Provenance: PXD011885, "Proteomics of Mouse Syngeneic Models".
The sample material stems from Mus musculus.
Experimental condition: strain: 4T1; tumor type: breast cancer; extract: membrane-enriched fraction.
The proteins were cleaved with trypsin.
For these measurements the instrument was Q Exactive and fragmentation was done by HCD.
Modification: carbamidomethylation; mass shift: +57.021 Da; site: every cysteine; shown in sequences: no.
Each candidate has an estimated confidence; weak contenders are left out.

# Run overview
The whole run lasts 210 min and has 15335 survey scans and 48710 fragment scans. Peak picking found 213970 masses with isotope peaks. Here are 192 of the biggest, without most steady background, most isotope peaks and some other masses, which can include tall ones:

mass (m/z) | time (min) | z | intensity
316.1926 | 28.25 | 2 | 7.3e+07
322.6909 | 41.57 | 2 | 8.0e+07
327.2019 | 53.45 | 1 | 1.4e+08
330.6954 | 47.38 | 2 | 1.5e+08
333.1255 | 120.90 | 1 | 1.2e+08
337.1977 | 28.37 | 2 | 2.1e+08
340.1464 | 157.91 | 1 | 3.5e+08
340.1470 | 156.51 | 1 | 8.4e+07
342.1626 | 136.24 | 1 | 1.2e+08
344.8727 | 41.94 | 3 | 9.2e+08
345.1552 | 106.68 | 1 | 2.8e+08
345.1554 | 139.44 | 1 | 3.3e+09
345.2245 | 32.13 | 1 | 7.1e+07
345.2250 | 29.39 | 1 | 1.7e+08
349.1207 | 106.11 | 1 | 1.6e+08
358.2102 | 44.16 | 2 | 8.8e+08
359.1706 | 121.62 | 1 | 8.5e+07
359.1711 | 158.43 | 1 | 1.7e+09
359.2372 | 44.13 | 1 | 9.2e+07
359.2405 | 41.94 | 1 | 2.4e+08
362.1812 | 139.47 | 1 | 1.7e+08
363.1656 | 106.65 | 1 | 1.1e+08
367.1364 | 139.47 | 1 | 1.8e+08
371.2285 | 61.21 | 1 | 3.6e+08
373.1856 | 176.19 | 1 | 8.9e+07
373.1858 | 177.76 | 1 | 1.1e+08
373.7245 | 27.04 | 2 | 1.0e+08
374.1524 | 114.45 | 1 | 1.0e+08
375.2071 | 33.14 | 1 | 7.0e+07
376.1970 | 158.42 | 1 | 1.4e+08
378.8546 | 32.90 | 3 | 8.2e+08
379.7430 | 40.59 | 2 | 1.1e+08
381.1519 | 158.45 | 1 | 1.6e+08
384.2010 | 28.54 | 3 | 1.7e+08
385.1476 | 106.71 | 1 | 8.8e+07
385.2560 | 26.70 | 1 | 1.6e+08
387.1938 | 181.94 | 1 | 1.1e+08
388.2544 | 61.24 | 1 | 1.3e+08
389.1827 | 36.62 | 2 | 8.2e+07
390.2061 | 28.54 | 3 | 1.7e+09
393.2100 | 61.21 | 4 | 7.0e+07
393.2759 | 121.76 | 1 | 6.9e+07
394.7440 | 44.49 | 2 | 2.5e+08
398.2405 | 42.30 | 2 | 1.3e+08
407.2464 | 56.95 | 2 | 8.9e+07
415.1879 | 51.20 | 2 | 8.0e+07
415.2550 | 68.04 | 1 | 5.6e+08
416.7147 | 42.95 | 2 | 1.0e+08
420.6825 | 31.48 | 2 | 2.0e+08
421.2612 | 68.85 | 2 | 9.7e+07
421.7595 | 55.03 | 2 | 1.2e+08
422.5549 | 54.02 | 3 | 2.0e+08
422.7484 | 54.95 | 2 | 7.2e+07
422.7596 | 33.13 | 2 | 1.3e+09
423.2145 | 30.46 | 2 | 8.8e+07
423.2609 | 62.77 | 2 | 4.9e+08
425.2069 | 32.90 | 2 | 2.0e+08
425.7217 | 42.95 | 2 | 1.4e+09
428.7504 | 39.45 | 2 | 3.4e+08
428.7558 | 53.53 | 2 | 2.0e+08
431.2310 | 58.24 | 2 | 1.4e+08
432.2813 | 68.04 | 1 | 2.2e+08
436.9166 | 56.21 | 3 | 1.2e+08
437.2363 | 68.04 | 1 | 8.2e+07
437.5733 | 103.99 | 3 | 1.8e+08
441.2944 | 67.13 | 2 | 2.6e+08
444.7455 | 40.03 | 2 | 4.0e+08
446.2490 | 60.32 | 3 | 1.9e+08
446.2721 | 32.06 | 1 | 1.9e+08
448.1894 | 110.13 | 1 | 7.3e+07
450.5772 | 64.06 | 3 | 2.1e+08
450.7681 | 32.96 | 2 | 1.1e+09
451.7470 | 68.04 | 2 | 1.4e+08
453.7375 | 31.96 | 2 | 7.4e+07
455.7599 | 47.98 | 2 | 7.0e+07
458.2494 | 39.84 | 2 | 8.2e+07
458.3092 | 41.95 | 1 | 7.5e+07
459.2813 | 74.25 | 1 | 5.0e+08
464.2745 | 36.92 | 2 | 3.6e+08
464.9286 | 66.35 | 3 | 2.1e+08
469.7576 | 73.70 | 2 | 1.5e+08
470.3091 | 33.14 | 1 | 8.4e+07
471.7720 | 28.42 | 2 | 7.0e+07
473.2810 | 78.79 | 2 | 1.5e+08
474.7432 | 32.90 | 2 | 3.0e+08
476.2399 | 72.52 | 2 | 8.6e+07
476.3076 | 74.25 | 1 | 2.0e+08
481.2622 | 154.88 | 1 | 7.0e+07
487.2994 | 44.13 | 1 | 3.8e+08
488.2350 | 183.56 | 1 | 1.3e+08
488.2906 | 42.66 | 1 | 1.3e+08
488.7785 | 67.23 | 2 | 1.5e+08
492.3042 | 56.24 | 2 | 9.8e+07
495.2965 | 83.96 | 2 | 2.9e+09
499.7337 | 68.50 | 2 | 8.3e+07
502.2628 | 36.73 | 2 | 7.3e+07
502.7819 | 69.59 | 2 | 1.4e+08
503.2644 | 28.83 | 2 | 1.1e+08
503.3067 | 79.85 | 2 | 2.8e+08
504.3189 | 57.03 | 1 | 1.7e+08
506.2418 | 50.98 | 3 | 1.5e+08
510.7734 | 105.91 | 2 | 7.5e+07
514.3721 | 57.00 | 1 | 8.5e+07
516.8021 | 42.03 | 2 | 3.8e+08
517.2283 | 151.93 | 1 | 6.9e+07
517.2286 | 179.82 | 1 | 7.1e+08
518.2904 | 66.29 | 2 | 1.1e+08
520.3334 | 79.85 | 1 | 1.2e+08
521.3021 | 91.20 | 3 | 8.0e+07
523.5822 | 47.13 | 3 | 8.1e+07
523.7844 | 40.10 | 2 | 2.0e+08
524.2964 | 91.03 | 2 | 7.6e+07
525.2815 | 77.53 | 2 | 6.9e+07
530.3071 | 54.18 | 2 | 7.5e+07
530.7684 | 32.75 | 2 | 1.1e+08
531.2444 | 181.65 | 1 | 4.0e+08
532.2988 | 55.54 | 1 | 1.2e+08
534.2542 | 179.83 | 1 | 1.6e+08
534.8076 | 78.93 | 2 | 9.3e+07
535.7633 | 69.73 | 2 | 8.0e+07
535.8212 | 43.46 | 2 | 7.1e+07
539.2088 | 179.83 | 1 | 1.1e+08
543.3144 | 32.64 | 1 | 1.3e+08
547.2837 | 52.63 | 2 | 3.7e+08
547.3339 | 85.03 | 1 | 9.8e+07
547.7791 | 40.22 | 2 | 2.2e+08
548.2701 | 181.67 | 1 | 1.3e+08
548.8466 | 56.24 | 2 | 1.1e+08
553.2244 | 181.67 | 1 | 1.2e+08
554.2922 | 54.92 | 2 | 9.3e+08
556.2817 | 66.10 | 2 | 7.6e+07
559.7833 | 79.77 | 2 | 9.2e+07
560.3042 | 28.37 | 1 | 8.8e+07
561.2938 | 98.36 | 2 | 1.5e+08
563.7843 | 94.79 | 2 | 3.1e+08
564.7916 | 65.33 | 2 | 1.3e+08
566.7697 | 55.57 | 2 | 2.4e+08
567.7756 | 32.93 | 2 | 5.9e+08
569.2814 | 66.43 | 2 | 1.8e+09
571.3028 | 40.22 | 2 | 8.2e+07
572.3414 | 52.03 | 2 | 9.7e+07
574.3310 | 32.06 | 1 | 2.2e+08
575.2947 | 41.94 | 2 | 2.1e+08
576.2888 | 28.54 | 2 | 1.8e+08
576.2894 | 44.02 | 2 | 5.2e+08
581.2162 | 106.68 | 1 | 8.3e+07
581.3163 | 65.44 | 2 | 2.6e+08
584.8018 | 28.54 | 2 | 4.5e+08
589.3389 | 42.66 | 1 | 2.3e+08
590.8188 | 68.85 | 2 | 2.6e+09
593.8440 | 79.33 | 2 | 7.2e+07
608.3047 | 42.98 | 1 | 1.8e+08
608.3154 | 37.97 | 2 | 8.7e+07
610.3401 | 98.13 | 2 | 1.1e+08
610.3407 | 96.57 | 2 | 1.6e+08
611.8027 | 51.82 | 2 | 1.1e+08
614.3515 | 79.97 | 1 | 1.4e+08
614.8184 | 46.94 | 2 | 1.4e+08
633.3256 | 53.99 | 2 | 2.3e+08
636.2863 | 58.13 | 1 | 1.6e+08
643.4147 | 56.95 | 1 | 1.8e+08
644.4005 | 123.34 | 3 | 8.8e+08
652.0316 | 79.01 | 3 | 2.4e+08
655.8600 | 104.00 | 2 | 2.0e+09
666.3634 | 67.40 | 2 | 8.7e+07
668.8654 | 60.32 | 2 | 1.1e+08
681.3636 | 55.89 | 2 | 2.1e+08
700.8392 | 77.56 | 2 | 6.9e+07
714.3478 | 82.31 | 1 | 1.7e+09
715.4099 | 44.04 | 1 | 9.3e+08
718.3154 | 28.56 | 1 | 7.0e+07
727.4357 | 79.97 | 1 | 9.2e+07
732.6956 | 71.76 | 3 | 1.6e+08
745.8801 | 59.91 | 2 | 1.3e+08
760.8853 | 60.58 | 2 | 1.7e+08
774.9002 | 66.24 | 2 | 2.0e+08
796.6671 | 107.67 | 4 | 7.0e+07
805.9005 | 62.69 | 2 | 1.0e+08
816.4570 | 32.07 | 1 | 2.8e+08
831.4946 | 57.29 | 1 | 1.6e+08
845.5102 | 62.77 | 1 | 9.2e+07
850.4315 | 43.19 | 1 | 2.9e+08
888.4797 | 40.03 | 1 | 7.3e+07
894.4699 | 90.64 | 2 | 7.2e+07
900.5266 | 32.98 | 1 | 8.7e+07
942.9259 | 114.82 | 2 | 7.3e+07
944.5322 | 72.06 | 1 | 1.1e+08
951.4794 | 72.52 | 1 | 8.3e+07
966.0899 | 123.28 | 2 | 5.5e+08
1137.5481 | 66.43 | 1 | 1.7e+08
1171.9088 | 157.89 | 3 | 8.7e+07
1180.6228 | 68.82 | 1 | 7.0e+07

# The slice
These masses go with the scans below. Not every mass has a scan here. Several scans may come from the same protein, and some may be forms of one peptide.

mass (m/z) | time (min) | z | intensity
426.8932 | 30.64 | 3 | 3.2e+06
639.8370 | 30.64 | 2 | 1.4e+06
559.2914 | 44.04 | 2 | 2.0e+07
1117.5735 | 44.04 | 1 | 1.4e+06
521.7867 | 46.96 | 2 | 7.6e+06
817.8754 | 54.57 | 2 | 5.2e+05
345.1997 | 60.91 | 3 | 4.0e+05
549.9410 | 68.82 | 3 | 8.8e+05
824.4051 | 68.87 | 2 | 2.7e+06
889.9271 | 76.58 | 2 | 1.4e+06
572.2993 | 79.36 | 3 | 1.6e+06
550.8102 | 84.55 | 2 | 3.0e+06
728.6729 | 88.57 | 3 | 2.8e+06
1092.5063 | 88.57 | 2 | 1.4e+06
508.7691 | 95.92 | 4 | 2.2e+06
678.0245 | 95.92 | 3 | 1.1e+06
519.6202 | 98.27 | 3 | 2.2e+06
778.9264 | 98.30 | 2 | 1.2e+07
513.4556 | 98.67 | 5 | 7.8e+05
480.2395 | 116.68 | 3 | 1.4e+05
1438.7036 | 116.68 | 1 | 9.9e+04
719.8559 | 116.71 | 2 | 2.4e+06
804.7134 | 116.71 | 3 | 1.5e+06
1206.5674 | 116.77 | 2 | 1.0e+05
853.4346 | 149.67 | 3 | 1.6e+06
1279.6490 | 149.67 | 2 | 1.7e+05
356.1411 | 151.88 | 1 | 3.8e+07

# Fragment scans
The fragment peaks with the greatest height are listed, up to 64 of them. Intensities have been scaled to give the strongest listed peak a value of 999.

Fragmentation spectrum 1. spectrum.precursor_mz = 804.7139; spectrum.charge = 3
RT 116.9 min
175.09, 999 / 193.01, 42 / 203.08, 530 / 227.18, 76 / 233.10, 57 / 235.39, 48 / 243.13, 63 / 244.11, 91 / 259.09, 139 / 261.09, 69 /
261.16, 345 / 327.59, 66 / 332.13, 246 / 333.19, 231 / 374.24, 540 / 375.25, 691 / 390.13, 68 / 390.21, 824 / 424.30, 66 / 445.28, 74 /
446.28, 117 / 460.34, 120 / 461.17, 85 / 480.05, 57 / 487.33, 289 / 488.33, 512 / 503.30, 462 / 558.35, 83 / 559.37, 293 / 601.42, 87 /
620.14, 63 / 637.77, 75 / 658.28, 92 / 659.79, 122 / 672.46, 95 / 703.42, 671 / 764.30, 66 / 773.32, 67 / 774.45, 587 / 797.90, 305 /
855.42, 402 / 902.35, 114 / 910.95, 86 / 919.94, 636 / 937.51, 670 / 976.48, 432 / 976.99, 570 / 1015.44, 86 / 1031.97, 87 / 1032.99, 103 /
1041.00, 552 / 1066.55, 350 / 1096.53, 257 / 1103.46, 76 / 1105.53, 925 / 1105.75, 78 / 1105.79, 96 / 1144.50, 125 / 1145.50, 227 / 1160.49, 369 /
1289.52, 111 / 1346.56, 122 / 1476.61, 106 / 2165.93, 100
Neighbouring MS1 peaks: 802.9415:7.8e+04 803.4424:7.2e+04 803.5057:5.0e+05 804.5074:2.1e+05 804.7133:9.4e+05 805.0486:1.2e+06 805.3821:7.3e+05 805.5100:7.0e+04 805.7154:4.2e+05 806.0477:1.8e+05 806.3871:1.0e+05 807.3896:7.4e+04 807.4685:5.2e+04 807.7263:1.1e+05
Suggested sequence: AMEELEDREGWEYASLIGWK, confident
Protein: Myoferlin (Myof, Q69ZN7)
What each peak is: 175.09: a2, 203.08: b2, 227.18: internal LI, 233.10: internal ME-28, 243.13: internal EL, 244.11: internal GW, 259.09: internal EE, 261.09: internal ME, 332.13: b3, 333.19: y2, 390.21: y3, 461.17: b4, 503.30: y4, 703.42: y6, 774.45: y7, 797.90: y13^2, 855.42: y14^2, 919.94: y15^2, 937.51: y8, 976.48: y16^2, 976.99: y16^2 13C, 1041.00: y17^2, 1066.55: y9, 1096.53: y18-18^2, 1103.46: b9, 1105.53: y18^2, 1160.49: b10, 1346.56: b11

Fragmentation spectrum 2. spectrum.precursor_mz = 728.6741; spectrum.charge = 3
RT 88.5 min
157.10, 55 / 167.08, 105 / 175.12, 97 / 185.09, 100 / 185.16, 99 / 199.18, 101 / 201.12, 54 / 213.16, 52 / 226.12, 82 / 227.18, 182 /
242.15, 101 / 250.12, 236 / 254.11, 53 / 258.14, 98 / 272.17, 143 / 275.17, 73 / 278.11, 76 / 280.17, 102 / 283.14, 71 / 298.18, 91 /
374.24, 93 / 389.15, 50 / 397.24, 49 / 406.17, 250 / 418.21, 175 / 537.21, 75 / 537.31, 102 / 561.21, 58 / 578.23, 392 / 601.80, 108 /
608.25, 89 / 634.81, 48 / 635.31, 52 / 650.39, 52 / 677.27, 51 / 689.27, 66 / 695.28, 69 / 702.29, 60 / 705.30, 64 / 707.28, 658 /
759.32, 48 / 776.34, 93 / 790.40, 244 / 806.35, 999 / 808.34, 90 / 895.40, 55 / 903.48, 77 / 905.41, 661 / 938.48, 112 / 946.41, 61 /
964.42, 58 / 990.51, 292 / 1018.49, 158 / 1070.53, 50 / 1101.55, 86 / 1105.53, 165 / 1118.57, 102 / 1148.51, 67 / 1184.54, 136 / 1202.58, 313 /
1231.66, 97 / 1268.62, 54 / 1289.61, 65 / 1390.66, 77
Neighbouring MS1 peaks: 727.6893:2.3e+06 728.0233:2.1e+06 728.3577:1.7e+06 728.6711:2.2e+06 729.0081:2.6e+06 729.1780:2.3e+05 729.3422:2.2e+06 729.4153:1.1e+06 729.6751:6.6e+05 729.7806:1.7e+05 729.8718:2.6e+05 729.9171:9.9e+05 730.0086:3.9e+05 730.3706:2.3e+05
Suggested sequence: NYQMASVTSPSLVVECGGER, confident
Protein: Myoferlin (Myof, Q69ZN7)
What each peak is: 157.10: internal SP-28, 167.08: internal SP-18, 175.12: y1, 185.09: internal SP, 185.16: internal LV-28, 201.12: internal VT, 213.16: internal LV, 250.12: a2, 258.14: internal ASV, 278.11: b2, 280.17: internal PSL-18, 298.18: internal PSL, 389.15: b3-17, 397.24: internal PSLV, 406.17: b3, 418.21: y4, 537.21: b4, 561.21: y5-17, 578.23: y5, 601.80: y11^2, 608.25: b5, 677.27: b6-18, 689.27: y6-18, 695.28: b6, 707.28: y6, 776.34: b7-18, 806.35: y7, 895.40: b8, 905.41: y8, 964.42: b9-18, 1018.49: y9, 1105.53: y10, 1148.51: b11-18, 1202.58: y11, 1289.61: y12, 1390.66: y13

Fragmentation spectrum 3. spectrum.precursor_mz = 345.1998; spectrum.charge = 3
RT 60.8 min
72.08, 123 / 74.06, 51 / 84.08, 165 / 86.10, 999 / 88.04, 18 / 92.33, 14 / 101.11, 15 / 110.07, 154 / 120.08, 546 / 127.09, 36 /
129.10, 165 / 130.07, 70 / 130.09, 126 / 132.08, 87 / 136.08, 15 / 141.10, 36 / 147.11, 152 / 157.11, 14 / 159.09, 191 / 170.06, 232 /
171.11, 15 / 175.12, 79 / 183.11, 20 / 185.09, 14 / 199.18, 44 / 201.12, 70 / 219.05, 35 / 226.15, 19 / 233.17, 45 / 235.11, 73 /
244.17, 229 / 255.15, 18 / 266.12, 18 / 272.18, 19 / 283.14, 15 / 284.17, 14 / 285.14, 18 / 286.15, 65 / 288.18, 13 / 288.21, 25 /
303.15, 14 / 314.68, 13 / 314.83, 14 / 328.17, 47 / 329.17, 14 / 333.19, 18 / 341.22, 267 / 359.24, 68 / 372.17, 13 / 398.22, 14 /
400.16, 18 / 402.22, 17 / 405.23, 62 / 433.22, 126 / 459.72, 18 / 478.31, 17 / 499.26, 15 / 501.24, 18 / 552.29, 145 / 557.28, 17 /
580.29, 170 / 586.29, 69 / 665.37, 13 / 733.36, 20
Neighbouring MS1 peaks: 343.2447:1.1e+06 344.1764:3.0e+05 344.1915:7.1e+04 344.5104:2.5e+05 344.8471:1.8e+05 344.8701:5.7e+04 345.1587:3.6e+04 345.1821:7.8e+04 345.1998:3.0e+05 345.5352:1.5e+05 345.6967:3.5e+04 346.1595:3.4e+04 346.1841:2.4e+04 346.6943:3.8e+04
Suggested sequence: REFFLPPK, confident
Protein: Myoferlin (Myof, Q69ZN7)
What each peak is: 74.06: y1^2, 84.08: K-17 immonium, 86.10: L/I immonium, 101.11: K immonium, 120.08: F immonium, 129.10: y1-18, 130.09: y1-17, 147.11: y1, 171.11: y3^2, 226.15: y2-18, 244.17: y2, 286.15: b2, 341.22: y3, 405.23: a3, 433.22: b3, 552.29: a4, 580.29: b4

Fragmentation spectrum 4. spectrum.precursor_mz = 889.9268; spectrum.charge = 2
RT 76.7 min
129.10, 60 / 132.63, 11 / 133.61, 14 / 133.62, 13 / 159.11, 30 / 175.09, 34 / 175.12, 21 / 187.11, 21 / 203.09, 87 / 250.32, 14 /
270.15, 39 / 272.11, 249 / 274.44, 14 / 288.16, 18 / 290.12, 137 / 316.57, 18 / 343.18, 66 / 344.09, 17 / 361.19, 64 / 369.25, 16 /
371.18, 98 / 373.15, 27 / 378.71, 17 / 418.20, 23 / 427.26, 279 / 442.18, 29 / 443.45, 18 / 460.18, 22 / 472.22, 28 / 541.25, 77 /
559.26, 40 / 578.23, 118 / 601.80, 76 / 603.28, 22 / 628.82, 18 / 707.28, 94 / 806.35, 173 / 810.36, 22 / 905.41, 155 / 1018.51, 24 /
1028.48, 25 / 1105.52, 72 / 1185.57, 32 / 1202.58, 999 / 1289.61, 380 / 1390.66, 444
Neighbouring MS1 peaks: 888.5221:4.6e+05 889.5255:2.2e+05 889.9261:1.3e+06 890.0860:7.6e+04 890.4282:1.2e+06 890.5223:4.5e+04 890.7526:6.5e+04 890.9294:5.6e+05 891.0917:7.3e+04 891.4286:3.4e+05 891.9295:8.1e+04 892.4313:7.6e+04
Relative to scan 2, this peptide measures about 405.16 Da lighter. Shared peaks include that scan's y7, y8, y9, y10, y11, y11^2, y12 and y13. Moved by the same mass: scan 2's b5 to 203.09 (b2 here), b6 to 290.12 (b3 here).
Suggested sequence: MASVTSPSLVVECGGER, confident
Protein: Myoferlin (Myof, Q69ZN7)
What each peak is: 159.11: internal SV-28, 175.09: a2, 175.12: y1, 187.11: internal SV, 203.09: b2, 270.15: internal SVT-18, 272.11: b3-18, 288.16: internal SVT, 290.12: b3, 371.18: b4-18, 418.20: y4, 472.22: b5-18, 559.26: b6-18, 578.23: y5, 601.80: y11^2, 707.28: y6, 806.35: y7, 905.41: y8, 1018.51: y9, 1105.52: y10, 1185.57: y11-17, 1202.58: y11, 1289.61: y12, 1390.66: y13

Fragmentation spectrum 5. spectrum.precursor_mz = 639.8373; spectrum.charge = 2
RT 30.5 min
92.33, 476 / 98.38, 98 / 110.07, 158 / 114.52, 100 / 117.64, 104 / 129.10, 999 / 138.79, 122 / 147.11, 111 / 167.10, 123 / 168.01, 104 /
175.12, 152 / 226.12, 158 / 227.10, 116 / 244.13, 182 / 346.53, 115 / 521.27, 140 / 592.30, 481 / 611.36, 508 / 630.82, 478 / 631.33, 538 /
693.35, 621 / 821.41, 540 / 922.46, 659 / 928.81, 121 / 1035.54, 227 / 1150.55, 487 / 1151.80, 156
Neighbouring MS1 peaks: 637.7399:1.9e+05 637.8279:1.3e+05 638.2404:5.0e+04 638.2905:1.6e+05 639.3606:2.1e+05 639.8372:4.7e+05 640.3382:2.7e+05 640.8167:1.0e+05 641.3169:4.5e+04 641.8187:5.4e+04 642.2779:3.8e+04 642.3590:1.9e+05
Suggested sequence: KDLTQTASSTAR, confident
Protein: Myoferlin (Myof, Q69ZN7)
What each peak is: 175.12: y1, 226.12: b2-18, 227.10: b2-17, 244.13: b2, 521.27: y5, 592.30: y6, 630.82: precursor-18^2, 631.33: precursor-17^2, 693.35: y7, 821.41: y8, 922.46: y9, 1035.54: y10, 1150.55: y11

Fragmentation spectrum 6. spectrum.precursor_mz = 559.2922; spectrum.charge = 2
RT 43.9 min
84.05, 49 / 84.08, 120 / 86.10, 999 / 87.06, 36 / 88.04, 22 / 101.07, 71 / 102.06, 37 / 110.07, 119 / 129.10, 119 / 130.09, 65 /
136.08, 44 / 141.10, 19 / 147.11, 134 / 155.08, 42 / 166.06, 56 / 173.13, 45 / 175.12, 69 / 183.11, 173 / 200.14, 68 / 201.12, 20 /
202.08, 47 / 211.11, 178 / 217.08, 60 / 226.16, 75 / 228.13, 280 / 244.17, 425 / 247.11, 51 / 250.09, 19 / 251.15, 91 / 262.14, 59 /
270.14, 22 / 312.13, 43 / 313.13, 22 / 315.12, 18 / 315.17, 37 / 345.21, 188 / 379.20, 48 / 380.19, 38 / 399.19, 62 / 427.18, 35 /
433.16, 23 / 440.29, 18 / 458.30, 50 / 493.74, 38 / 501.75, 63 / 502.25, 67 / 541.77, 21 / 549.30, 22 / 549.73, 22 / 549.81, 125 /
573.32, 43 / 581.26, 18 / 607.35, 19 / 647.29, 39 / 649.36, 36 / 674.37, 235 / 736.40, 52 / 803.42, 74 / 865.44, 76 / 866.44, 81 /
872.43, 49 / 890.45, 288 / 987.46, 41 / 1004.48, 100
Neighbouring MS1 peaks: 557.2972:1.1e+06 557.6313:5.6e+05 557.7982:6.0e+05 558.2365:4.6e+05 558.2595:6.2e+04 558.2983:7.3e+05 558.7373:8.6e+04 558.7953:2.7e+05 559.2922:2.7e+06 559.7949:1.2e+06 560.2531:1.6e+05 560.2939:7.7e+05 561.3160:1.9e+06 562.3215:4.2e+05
Suggested sequence: LNSETDITPK, confident
Protein: Myoferlin (Myof, Q69ZN7)
What each peak is: 84.05: E-18 immonium, 84.08: K-17 immonium, 86.10: L/I immonium, 87.06: N immonium, 88.04: D immonium, 102.06: E immonium, 129.10: y1-18, 130.09: y1-17, 147.11: y1, 200.14: a2, 202.08: internal NS, 211.11: b2-17, 217.08: internal SE, 226.16: y2-18, 228.13: b2, 244.17: y2, 315.17: b3, 345.21: y3, 427.18: b4-17, 433.16: internal SETD, 440.29: y4-18, 458.30: y4, 493.74: y9-18^2, 573.32: y5, 674.37: y6, 803.42: y7, 872.43: y8-18, 890.45: y8, 987.46: y9-17, 1004.48: y9

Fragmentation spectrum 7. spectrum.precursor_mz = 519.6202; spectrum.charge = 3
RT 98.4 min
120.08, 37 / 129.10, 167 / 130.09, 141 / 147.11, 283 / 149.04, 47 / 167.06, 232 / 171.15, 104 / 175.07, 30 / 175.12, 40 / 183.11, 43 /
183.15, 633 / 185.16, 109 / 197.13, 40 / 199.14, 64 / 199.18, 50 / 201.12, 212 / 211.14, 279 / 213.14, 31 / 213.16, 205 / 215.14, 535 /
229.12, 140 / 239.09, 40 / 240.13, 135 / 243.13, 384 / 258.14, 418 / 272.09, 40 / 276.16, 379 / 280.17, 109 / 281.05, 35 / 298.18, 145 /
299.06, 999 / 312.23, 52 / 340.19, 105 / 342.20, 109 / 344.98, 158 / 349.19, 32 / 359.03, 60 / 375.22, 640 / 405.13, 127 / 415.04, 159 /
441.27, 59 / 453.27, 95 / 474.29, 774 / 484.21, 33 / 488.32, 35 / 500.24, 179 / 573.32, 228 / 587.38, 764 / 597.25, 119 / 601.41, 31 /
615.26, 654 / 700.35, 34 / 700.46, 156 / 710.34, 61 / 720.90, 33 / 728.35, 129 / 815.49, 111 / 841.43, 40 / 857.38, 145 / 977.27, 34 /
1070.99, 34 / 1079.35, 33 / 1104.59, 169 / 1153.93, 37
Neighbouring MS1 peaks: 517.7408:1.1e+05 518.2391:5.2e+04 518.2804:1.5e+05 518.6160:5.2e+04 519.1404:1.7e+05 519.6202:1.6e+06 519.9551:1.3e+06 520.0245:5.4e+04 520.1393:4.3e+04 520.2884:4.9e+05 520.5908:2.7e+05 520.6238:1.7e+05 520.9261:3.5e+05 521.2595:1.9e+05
Suggested sequence: LEPISSDDLLVVEK, confident
Protein: Myoferlin (Myof, Q69ZN7)
What each peak is: 129.10: y1-18, 130.09: y1-17, 147.11: y1, 171.15: internal VV-28, 175.07: internal SS, 183.11: internal IS-18, 183.15: internal PI-28, 185.16: internal LV-28, 199.14: internal VV, 201.12: internal IS, 211.14: internal PI, 213.16: internal LV, 215.14: a2, 229.12: internal DL, 243.13: b2, 258.14: y2-18, 276.16: y2, 280.17: internal PIS-18, 298.18: internal PIS, 312.23: internal LVV, 340.19: b3, 342.20: internal DLL, 375.22: y3, 405.13: internal SSDD, 441.27: internal DLLV, 453.27: b4, 474.29: y4, 587.38: y5, 615.26: internal PISSDD, 700.46: y6, 815.49: y7, 857.38: b8, 1104.59: y10

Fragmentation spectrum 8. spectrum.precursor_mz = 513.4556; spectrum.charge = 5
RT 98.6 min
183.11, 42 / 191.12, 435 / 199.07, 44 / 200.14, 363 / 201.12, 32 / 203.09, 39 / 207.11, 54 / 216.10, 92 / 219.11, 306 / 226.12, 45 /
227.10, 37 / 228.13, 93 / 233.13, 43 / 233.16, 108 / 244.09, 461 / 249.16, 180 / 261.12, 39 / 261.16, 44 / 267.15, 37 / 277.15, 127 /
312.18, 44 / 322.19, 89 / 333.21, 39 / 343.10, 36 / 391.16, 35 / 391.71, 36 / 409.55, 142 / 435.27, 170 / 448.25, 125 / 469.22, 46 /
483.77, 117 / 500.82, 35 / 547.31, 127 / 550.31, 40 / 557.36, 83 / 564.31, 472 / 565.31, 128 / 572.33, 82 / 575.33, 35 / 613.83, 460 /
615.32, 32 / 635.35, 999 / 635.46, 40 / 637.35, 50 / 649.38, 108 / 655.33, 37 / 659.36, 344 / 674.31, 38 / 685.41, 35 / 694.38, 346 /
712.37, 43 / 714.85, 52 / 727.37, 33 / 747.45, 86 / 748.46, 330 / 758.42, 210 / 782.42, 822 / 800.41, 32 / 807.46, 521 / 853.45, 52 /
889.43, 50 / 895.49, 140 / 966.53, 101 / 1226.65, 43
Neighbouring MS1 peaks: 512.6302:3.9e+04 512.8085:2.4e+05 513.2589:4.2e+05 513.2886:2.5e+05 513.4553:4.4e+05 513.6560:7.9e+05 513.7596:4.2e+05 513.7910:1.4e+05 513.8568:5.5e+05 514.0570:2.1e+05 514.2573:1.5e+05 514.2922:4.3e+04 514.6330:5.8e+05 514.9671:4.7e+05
Suggested sequence: NLMALDKDSFSDPYAHVSFLHR, confident
Protein: Myoferlin (Myof, Q69ZN7)
What each peak is: 200.14: a2, 228.13: b2, 312.18: y2, 409.55: y10^3, 448.25: y7^2, 469.22: internal PYAH, 483.77: y8^2, 572.33: y4, 613.83: y10^2, 659.36: y5, 714.85: y12^2, 889.43: y15^2, 895.49: y7, 966.53: y8, 1226.65: y10

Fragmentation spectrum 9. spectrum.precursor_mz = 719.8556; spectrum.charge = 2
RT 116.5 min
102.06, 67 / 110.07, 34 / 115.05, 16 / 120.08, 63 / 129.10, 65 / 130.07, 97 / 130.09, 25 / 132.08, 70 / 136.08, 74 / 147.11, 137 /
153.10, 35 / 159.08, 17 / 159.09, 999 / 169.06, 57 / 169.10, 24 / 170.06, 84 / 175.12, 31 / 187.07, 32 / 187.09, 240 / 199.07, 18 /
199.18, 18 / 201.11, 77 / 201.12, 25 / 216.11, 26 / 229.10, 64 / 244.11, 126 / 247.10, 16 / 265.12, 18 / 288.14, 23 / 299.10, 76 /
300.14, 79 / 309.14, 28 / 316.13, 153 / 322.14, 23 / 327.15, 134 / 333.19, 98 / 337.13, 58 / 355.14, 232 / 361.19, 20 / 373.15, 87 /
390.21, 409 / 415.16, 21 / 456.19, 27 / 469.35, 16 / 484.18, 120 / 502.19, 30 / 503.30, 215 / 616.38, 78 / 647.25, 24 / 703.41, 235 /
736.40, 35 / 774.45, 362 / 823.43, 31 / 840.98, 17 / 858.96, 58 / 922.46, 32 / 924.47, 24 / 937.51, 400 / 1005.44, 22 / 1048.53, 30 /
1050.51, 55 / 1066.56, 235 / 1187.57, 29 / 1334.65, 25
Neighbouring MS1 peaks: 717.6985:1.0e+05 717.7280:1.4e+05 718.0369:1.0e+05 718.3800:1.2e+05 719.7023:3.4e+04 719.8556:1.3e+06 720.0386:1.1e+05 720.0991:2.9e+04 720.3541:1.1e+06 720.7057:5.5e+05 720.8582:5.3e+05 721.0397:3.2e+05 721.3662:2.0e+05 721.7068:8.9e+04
Relative to scan 1, this peptide measures about 973.42 Da lighter. The peaks in common include scan 1's y2, y3, y4, y6, y7, y8 and y9. Moved by the same mass: scan 1's b10 to 187.07 (b2 here), b11 to 373.15 (b3 here).
Suggested sequence: EGWEYASLIGWK, confident
Protein: Myoferlin (Myof, Q69ZN7)
What each peak is: 102.06: a1, 129.10: y1-18, 130.09: y1-17, 136.08: Y immonium, 147.11: y1, 159.09: W immonium, 169.06: b2-18, 187.07: b2, 201.12: internal SL, 216.11: internal GW-28, 244.11: internal GW, 288.14: internal WE-28, 316.13: internal WE, 322.14: internal YAS, 333.19: y2, 355.14: b3-18, 373.15: b3, 390.21: y3, 484.18: b4-18, 502.19: b4, 503.30: y4, 616.38: y5, 647.25: b5-18, 703.41: y6, 774.45: y7, 937.51: y8, 1066.56: y9

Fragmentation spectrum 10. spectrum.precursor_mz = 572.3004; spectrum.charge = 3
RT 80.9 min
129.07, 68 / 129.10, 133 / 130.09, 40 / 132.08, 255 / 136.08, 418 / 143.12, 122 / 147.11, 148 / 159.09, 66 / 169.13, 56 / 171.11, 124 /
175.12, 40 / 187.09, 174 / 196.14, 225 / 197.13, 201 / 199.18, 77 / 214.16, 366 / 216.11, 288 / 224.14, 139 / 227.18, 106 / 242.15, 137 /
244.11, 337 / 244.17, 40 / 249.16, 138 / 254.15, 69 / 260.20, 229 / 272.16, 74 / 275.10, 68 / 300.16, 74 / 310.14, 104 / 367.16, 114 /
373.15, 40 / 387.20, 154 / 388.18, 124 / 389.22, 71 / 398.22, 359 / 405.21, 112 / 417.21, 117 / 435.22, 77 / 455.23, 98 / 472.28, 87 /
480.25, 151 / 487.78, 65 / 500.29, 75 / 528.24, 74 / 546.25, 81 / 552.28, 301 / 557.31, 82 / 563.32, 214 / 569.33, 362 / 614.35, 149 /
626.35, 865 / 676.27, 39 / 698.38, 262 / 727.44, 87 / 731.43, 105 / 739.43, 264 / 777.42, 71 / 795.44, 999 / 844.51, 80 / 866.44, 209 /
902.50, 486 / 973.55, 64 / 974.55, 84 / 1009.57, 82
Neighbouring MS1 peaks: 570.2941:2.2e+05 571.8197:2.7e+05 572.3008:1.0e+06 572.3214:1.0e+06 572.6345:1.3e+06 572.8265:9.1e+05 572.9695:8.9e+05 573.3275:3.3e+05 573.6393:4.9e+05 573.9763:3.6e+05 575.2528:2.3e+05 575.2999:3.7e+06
Suggested sequence: GWEYGITIPPDNKPK, confident
Protein: Myoferlin (Myof, Q69ZN7)
What each peak is: 129.10: y1-18, 130.09: y1-17, 136.08: Y immonium, 147.11: y1, 159.09: W immonium, 216.11: a2, 244.11: b2, 244.17: y2, 254.15: internal GIT-18, 272.16: internal GIT, 310.14: internal PPD, 373.15: b3, 389.22: y7-18^2, 398.22: y7^2, 435.22: internal YGIT, 455.23: internal PDNK, 552.28: internal PPDNK, 698.38: y6, 777.42: y7-18, 795.44: y7, 1009.57: y9

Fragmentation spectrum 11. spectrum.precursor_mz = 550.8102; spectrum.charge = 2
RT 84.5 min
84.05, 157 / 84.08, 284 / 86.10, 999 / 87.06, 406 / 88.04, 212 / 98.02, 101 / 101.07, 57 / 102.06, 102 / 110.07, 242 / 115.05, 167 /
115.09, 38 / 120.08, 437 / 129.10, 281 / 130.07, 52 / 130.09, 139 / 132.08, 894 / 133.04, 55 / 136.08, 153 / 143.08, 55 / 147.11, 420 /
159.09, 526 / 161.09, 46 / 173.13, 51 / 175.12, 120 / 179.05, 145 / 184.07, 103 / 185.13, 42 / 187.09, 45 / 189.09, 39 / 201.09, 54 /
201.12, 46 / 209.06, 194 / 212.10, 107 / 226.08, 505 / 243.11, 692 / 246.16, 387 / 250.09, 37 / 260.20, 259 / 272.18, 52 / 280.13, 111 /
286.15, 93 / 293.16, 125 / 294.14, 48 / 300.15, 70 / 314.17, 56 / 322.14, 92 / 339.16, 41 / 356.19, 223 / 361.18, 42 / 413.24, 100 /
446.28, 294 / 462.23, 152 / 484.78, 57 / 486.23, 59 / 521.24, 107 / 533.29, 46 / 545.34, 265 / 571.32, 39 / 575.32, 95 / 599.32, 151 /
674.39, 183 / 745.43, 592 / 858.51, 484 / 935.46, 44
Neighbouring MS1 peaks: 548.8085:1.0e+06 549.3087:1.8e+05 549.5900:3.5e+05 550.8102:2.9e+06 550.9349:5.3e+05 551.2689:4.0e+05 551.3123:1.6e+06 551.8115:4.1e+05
Suggested sequence: NQLAEVWLK, confident
Protein: Myoferlin (Myof, Q69ZN7)
What each peak is: 84.05: E-18 immonium, 84.08: K-17 immonium, 86.10: L/I immonium, 87.06: a1, 101.07: Q immonium, 102.06: E immonium, 129.10: y1-18, 130.09: y1-17, 147.11: y1, 159.09: W immonium, 185.13: internal LA, 201.09: internal AE, 226.08: b2-17, 243.11: b2, 260.20: y2, 286.15: internal VW, 314.17: internal LAE, 339.16: b3-17, 356.19: b3, 413.24: internal LAEV, 446.28: y3, 484.78: y8-18^2, 486.23: internal AEVW, 545.34: y4, 674.39: y5, 745.43: y6, 858.51: y7

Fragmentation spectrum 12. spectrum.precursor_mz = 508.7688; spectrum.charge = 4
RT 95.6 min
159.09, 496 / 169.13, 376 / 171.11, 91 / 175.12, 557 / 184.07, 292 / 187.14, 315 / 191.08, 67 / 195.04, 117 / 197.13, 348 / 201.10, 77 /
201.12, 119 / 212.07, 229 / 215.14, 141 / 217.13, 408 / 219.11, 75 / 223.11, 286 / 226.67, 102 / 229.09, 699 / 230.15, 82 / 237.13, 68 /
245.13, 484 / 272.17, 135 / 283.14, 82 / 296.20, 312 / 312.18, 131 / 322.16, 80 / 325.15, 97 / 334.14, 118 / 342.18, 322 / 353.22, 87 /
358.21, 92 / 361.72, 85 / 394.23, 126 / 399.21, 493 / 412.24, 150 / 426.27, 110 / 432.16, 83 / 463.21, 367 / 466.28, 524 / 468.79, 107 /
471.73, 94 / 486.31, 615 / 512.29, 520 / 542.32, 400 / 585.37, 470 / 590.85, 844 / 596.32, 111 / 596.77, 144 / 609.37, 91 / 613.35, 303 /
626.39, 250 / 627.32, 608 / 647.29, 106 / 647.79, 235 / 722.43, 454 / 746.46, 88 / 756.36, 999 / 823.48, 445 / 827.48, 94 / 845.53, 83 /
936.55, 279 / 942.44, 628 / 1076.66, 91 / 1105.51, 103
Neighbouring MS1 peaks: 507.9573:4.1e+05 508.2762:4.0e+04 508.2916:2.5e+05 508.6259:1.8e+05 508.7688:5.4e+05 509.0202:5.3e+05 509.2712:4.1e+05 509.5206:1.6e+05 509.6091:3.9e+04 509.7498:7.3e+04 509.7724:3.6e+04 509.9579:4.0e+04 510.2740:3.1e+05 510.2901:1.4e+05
Suggested sequence: TKPVVTLTSYWEDISHR, confident
Protein: Myoferlin (Myof, Q69ZN7)
What each peak is: 159.09: W immonium, 169.13: internal PV-28, 175.12: y1, 187.14: internal TL-28, 197.13: internal PV, 201.12: internal VT, 215.14: internal TL, 230.15: b2, 296.20: internal PVV, 312.18: y2, 399.21: y3, 426.27: b4, 463.21: y7-17^2, 471.73: y7^2, 512.29: y4, 596.77: y9^2, 626.39: b6, 627.32: y5, 647.29: y10^2, 756.36: y6, 942.44: y7, 1105.51: y8

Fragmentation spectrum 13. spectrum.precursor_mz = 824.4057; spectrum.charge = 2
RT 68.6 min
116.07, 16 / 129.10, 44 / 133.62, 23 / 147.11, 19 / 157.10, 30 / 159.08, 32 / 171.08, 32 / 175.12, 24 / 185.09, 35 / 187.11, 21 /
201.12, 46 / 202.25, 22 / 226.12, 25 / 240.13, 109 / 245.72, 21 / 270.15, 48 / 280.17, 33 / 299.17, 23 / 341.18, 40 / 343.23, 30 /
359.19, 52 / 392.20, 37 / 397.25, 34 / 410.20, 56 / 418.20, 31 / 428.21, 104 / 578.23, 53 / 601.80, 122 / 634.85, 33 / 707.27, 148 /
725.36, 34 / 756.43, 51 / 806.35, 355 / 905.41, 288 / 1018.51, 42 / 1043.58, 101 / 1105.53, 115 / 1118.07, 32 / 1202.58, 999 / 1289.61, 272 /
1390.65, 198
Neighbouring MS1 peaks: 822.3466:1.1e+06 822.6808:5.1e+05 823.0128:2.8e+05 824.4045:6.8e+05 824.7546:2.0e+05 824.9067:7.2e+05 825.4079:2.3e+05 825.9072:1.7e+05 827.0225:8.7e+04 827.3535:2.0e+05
Relative to scan 4, the neutral mass is about 131.04 Da lighter. The peaks in common include that scan's y7, y8, y9, y10, y11, y11^2, y12 and y13. Moved by the same mass: scan 4's b3 to 159.08 (b2 here).
Suggested sequence: ASVTSPSLVVECGGER, confident
Protein: Myoferlin (Myof, Q69ZN7)
What each peak is: 157.10: internal SP-28, 159.08: b2, 175.12: y1, 185.09: internal SP, 187.11: internal SV, 201.12: internal VT, 240.13: b3-18, 341.18: b4-18, 359.19: b4, 397.25: internal PSLV, 418.20: y4, 428.21: b5-18, 578.23: y5, 601.80: y11^2, 707.27: y6, 806.35: y7, 905.41: y8, 1018.51: y9, 1105.53: y10, 1202.58: y11, 1289.61: y12, 1390.65: y13

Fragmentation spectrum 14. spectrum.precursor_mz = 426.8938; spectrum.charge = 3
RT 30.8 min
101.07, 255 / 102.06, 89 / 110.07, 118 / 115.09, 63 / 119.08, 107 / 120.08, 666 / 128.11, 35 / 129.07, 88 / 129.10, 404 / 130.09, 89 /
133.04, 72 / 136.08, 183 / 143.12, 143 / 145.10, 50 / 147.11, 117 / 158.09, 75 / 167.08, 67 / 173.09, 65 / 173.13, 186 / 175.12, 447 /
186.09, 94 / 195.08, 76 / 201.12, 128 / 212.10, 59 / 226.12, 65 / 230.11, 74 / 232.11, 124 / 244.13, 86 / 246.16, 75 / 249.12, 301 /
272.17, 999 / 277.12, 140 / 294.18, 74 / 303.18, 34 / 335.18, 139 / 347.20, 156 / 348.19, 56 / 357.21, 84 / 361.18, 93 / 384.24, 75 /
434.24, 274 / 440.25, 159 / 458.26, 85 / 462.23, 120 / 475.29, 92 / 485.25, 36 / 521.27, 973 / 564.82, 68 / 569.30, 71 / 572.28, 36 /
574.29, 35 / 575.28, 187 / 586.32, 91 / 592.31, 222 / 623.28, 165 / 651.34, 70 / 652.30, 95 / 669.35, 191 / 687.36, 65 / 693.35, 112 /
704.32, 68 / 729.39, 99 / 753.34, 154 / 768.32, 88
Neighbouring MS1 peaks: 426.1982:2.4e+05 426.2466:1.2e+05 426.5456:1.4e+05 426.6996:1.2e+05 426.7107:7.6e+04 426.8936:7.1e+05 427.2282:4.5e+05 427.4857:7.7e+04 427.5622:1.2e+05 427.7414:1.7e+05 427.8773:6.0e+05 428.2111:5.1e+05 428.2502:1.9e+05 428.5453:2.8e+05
The same neutral mass as scan 5, at another charge and at about the same time. Shared peaks include that scan's b2, y1, y5, y6 and y7.
Suggested sequence: KDLTQTASSTAR, confident
Protein: Myoferlin (Myof, Q69ZN7)
What each peak is: 101.07: Q immonium, 158.09: y1-17, 175.12: y1, 226.12: b2-18, 244.13: b2, 246.16: y2, 335.18: b6-18^2, 347.20: y3, 357.21: b3, 434.24: y4, 440.25: b4-18, 458.26: b4, 521.27: y5, 569.30: b5-17, 574.29: y6-18, 575.28: y6-17, 586.32: b5, 592.31: y6, 669.35: b6-18, 687.36: b6, 693.35: y7

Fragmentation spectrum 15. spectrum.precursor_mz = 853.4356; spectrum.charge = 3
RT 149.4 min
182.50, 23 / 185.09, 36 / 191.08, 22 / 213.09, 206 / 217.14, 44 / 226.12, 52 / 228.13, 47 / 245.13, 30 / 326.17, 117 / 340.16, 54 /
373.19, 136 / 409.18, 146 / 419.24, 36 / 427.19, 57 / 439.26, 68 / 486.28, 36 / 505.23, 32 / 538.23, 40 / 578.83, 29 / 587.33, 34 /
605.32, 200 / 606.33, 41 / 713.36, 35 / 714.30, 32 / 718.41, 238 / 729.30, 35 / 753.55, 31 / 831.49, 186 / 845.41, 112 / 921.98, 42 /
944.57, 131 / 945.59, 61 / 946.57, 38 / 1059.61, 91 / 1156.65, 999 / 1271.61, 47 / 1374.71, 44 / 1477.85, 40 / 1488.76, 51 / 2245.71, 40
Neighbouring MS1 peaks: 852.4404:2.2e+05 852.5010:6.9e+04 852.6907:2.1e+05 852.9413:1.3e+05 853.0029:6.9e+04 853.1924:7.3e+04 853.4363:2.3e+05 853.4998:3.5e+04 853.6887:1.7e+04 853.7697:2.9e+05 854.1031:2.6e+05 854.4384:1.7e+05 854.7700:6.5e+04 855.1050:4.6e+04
Suggested sequence: LMQLTEEPQNSMPDIIIWMIR, confident
Protein: Myoferlin (Myof, Q69ZN7)
What each peak is: 185.09: internal PD-28, 213.09: internal PD, 217.14: a2, 226.12: internal PQ, 245.13: b2, 326.17: internal PDI, 340.16: internal PQN, 373.19: b3, 419.24: y3, 427.19: internal PQNS, 439.26: internal PDII, 486.28: b4, 578.83: y9^2, 587.33: b5, 605.32: y4, 718.41: y5, 831.49: y6, 845.41: b7, 921.98: y15^2, 944.57: y7, 1059.61: y8, 1156.65: y9, 1271.61: b11, 1374.71: y11, 1488.76: y12

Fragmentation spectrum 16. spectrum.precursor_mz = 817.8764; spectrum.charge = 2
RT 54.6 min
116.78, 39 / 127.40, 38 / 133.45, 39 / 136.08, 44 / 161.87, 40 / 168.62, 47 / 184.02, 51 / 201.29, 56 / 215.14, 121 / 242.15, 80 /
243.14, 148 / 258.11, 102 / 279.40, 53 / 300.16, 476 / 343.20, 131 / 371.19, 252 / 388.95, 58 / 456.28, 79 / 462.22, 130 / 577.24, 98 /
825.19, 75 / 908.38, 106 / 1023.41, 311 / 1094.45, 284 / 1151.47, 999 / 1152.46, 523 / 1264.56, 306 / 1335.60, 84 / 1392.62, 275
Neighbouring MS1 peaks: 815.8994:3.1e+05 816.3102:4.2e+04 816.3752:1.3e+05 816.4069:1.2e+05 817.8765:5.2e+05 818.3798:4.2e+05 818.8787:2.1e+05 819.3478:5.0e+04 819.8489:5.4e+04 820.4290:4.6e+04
Suggested sequence: LEGALGADTTEDGEEK, confident
Protein: Myoferlin (Myof, Q69ZN7)
What each peak is: 215.14: a2, 242.15: internal GAL, 243.14: b2, 258.11: internal EGA, 300.16: b3, 343.20: a4, 371.19: b4, 462.22: y4, 577.24: y5, 908.38: y8, 1023.41: y9, 1094.45: y10, 1151.47: y11, 1264.56: y12, 1335.60: y13, 1392.62: y14

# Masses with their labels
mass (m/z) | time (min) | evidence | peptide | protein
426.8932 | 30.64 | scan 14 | KDLTQTASSTAR | Myof
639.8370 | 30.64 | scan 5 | KDLTQTASSTAR | Myof
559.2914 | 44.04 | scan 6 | LNSETDITPK | Myof
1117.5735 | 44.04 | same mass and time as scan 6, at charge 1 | LNSETDITPK | Myof
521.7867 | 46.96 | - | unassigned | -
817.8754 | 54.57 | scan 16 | LEGALGADTTEDGEEK | Myof
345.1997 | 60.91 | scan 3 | REFFLPPK | Myof
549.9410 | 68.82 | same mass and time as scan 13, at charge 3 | ASVTSPSLVVECGGER | Myof
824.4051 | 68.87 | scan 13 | ASVTSPSLVVECGGER | Myof
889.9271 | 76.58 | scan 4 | MASVTSPSLVVECGGER | Myof
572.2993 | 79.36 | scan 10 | GWEYGITIPPDNKPK | Myof
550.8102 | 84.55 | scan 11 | NQLAEVWLK | Myof
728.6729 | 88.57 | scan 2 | NYQMASVTSPSLVVECGGER | Myof
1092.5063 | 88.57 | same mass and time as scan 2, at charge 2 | NYQMASVTSPSLVVECGGER | Myof
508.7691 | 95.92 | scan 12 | TKPVVTLTSYWEDISHR | Myof
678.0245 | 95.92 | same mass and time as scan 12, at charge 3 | TKPVVTLTSYWEDISHR | Myof
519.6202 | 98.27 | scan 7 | LEPISSDDLLVVEK | Myof
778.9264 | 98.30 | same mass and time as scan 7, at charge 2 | LEPISSDDLLVVEK | Myof
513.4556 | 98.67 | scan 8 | NLMALDKDSFSDPYAHVSFLHR | Myof
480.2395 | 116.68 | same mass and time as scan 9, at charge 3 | EGWEYASLIGWK | Myof
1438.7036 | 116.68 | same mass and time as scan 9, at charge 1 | EGWEYASLIGWK | Myof
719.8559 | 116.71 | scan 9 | EGWEYASLIGWK | Myof
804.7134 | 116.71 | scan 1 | AMEELEDREGWEYASLIGWK | Myof
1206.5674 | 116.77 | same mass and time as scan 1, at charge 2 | AMEELEDREGWEYASLIGWK | Myof
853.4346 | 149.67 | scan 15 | LMQLTEEPQNSMPDIIIWMIR | Myof
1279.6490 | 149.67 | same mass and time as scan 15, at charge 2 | LMQLTEEPQNSMPDIIIWMIR | Myof
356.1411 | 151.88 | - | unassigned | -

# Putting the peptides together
- Scans 1, 2, 3, 4, 5, 6, 7, 8, 9, 10, 11, 12, 13, 14, 15 and 16: 15 peptides of Myoferlin (Myof, Q69ZN7). These scans cover residues 541-554, 624-640, 672-680, 748-768, 883-890, 979-993, 1016-1047, 1081-1096, 1137-1158, 1225-1234 and 1305-1324 of its 2048 residues.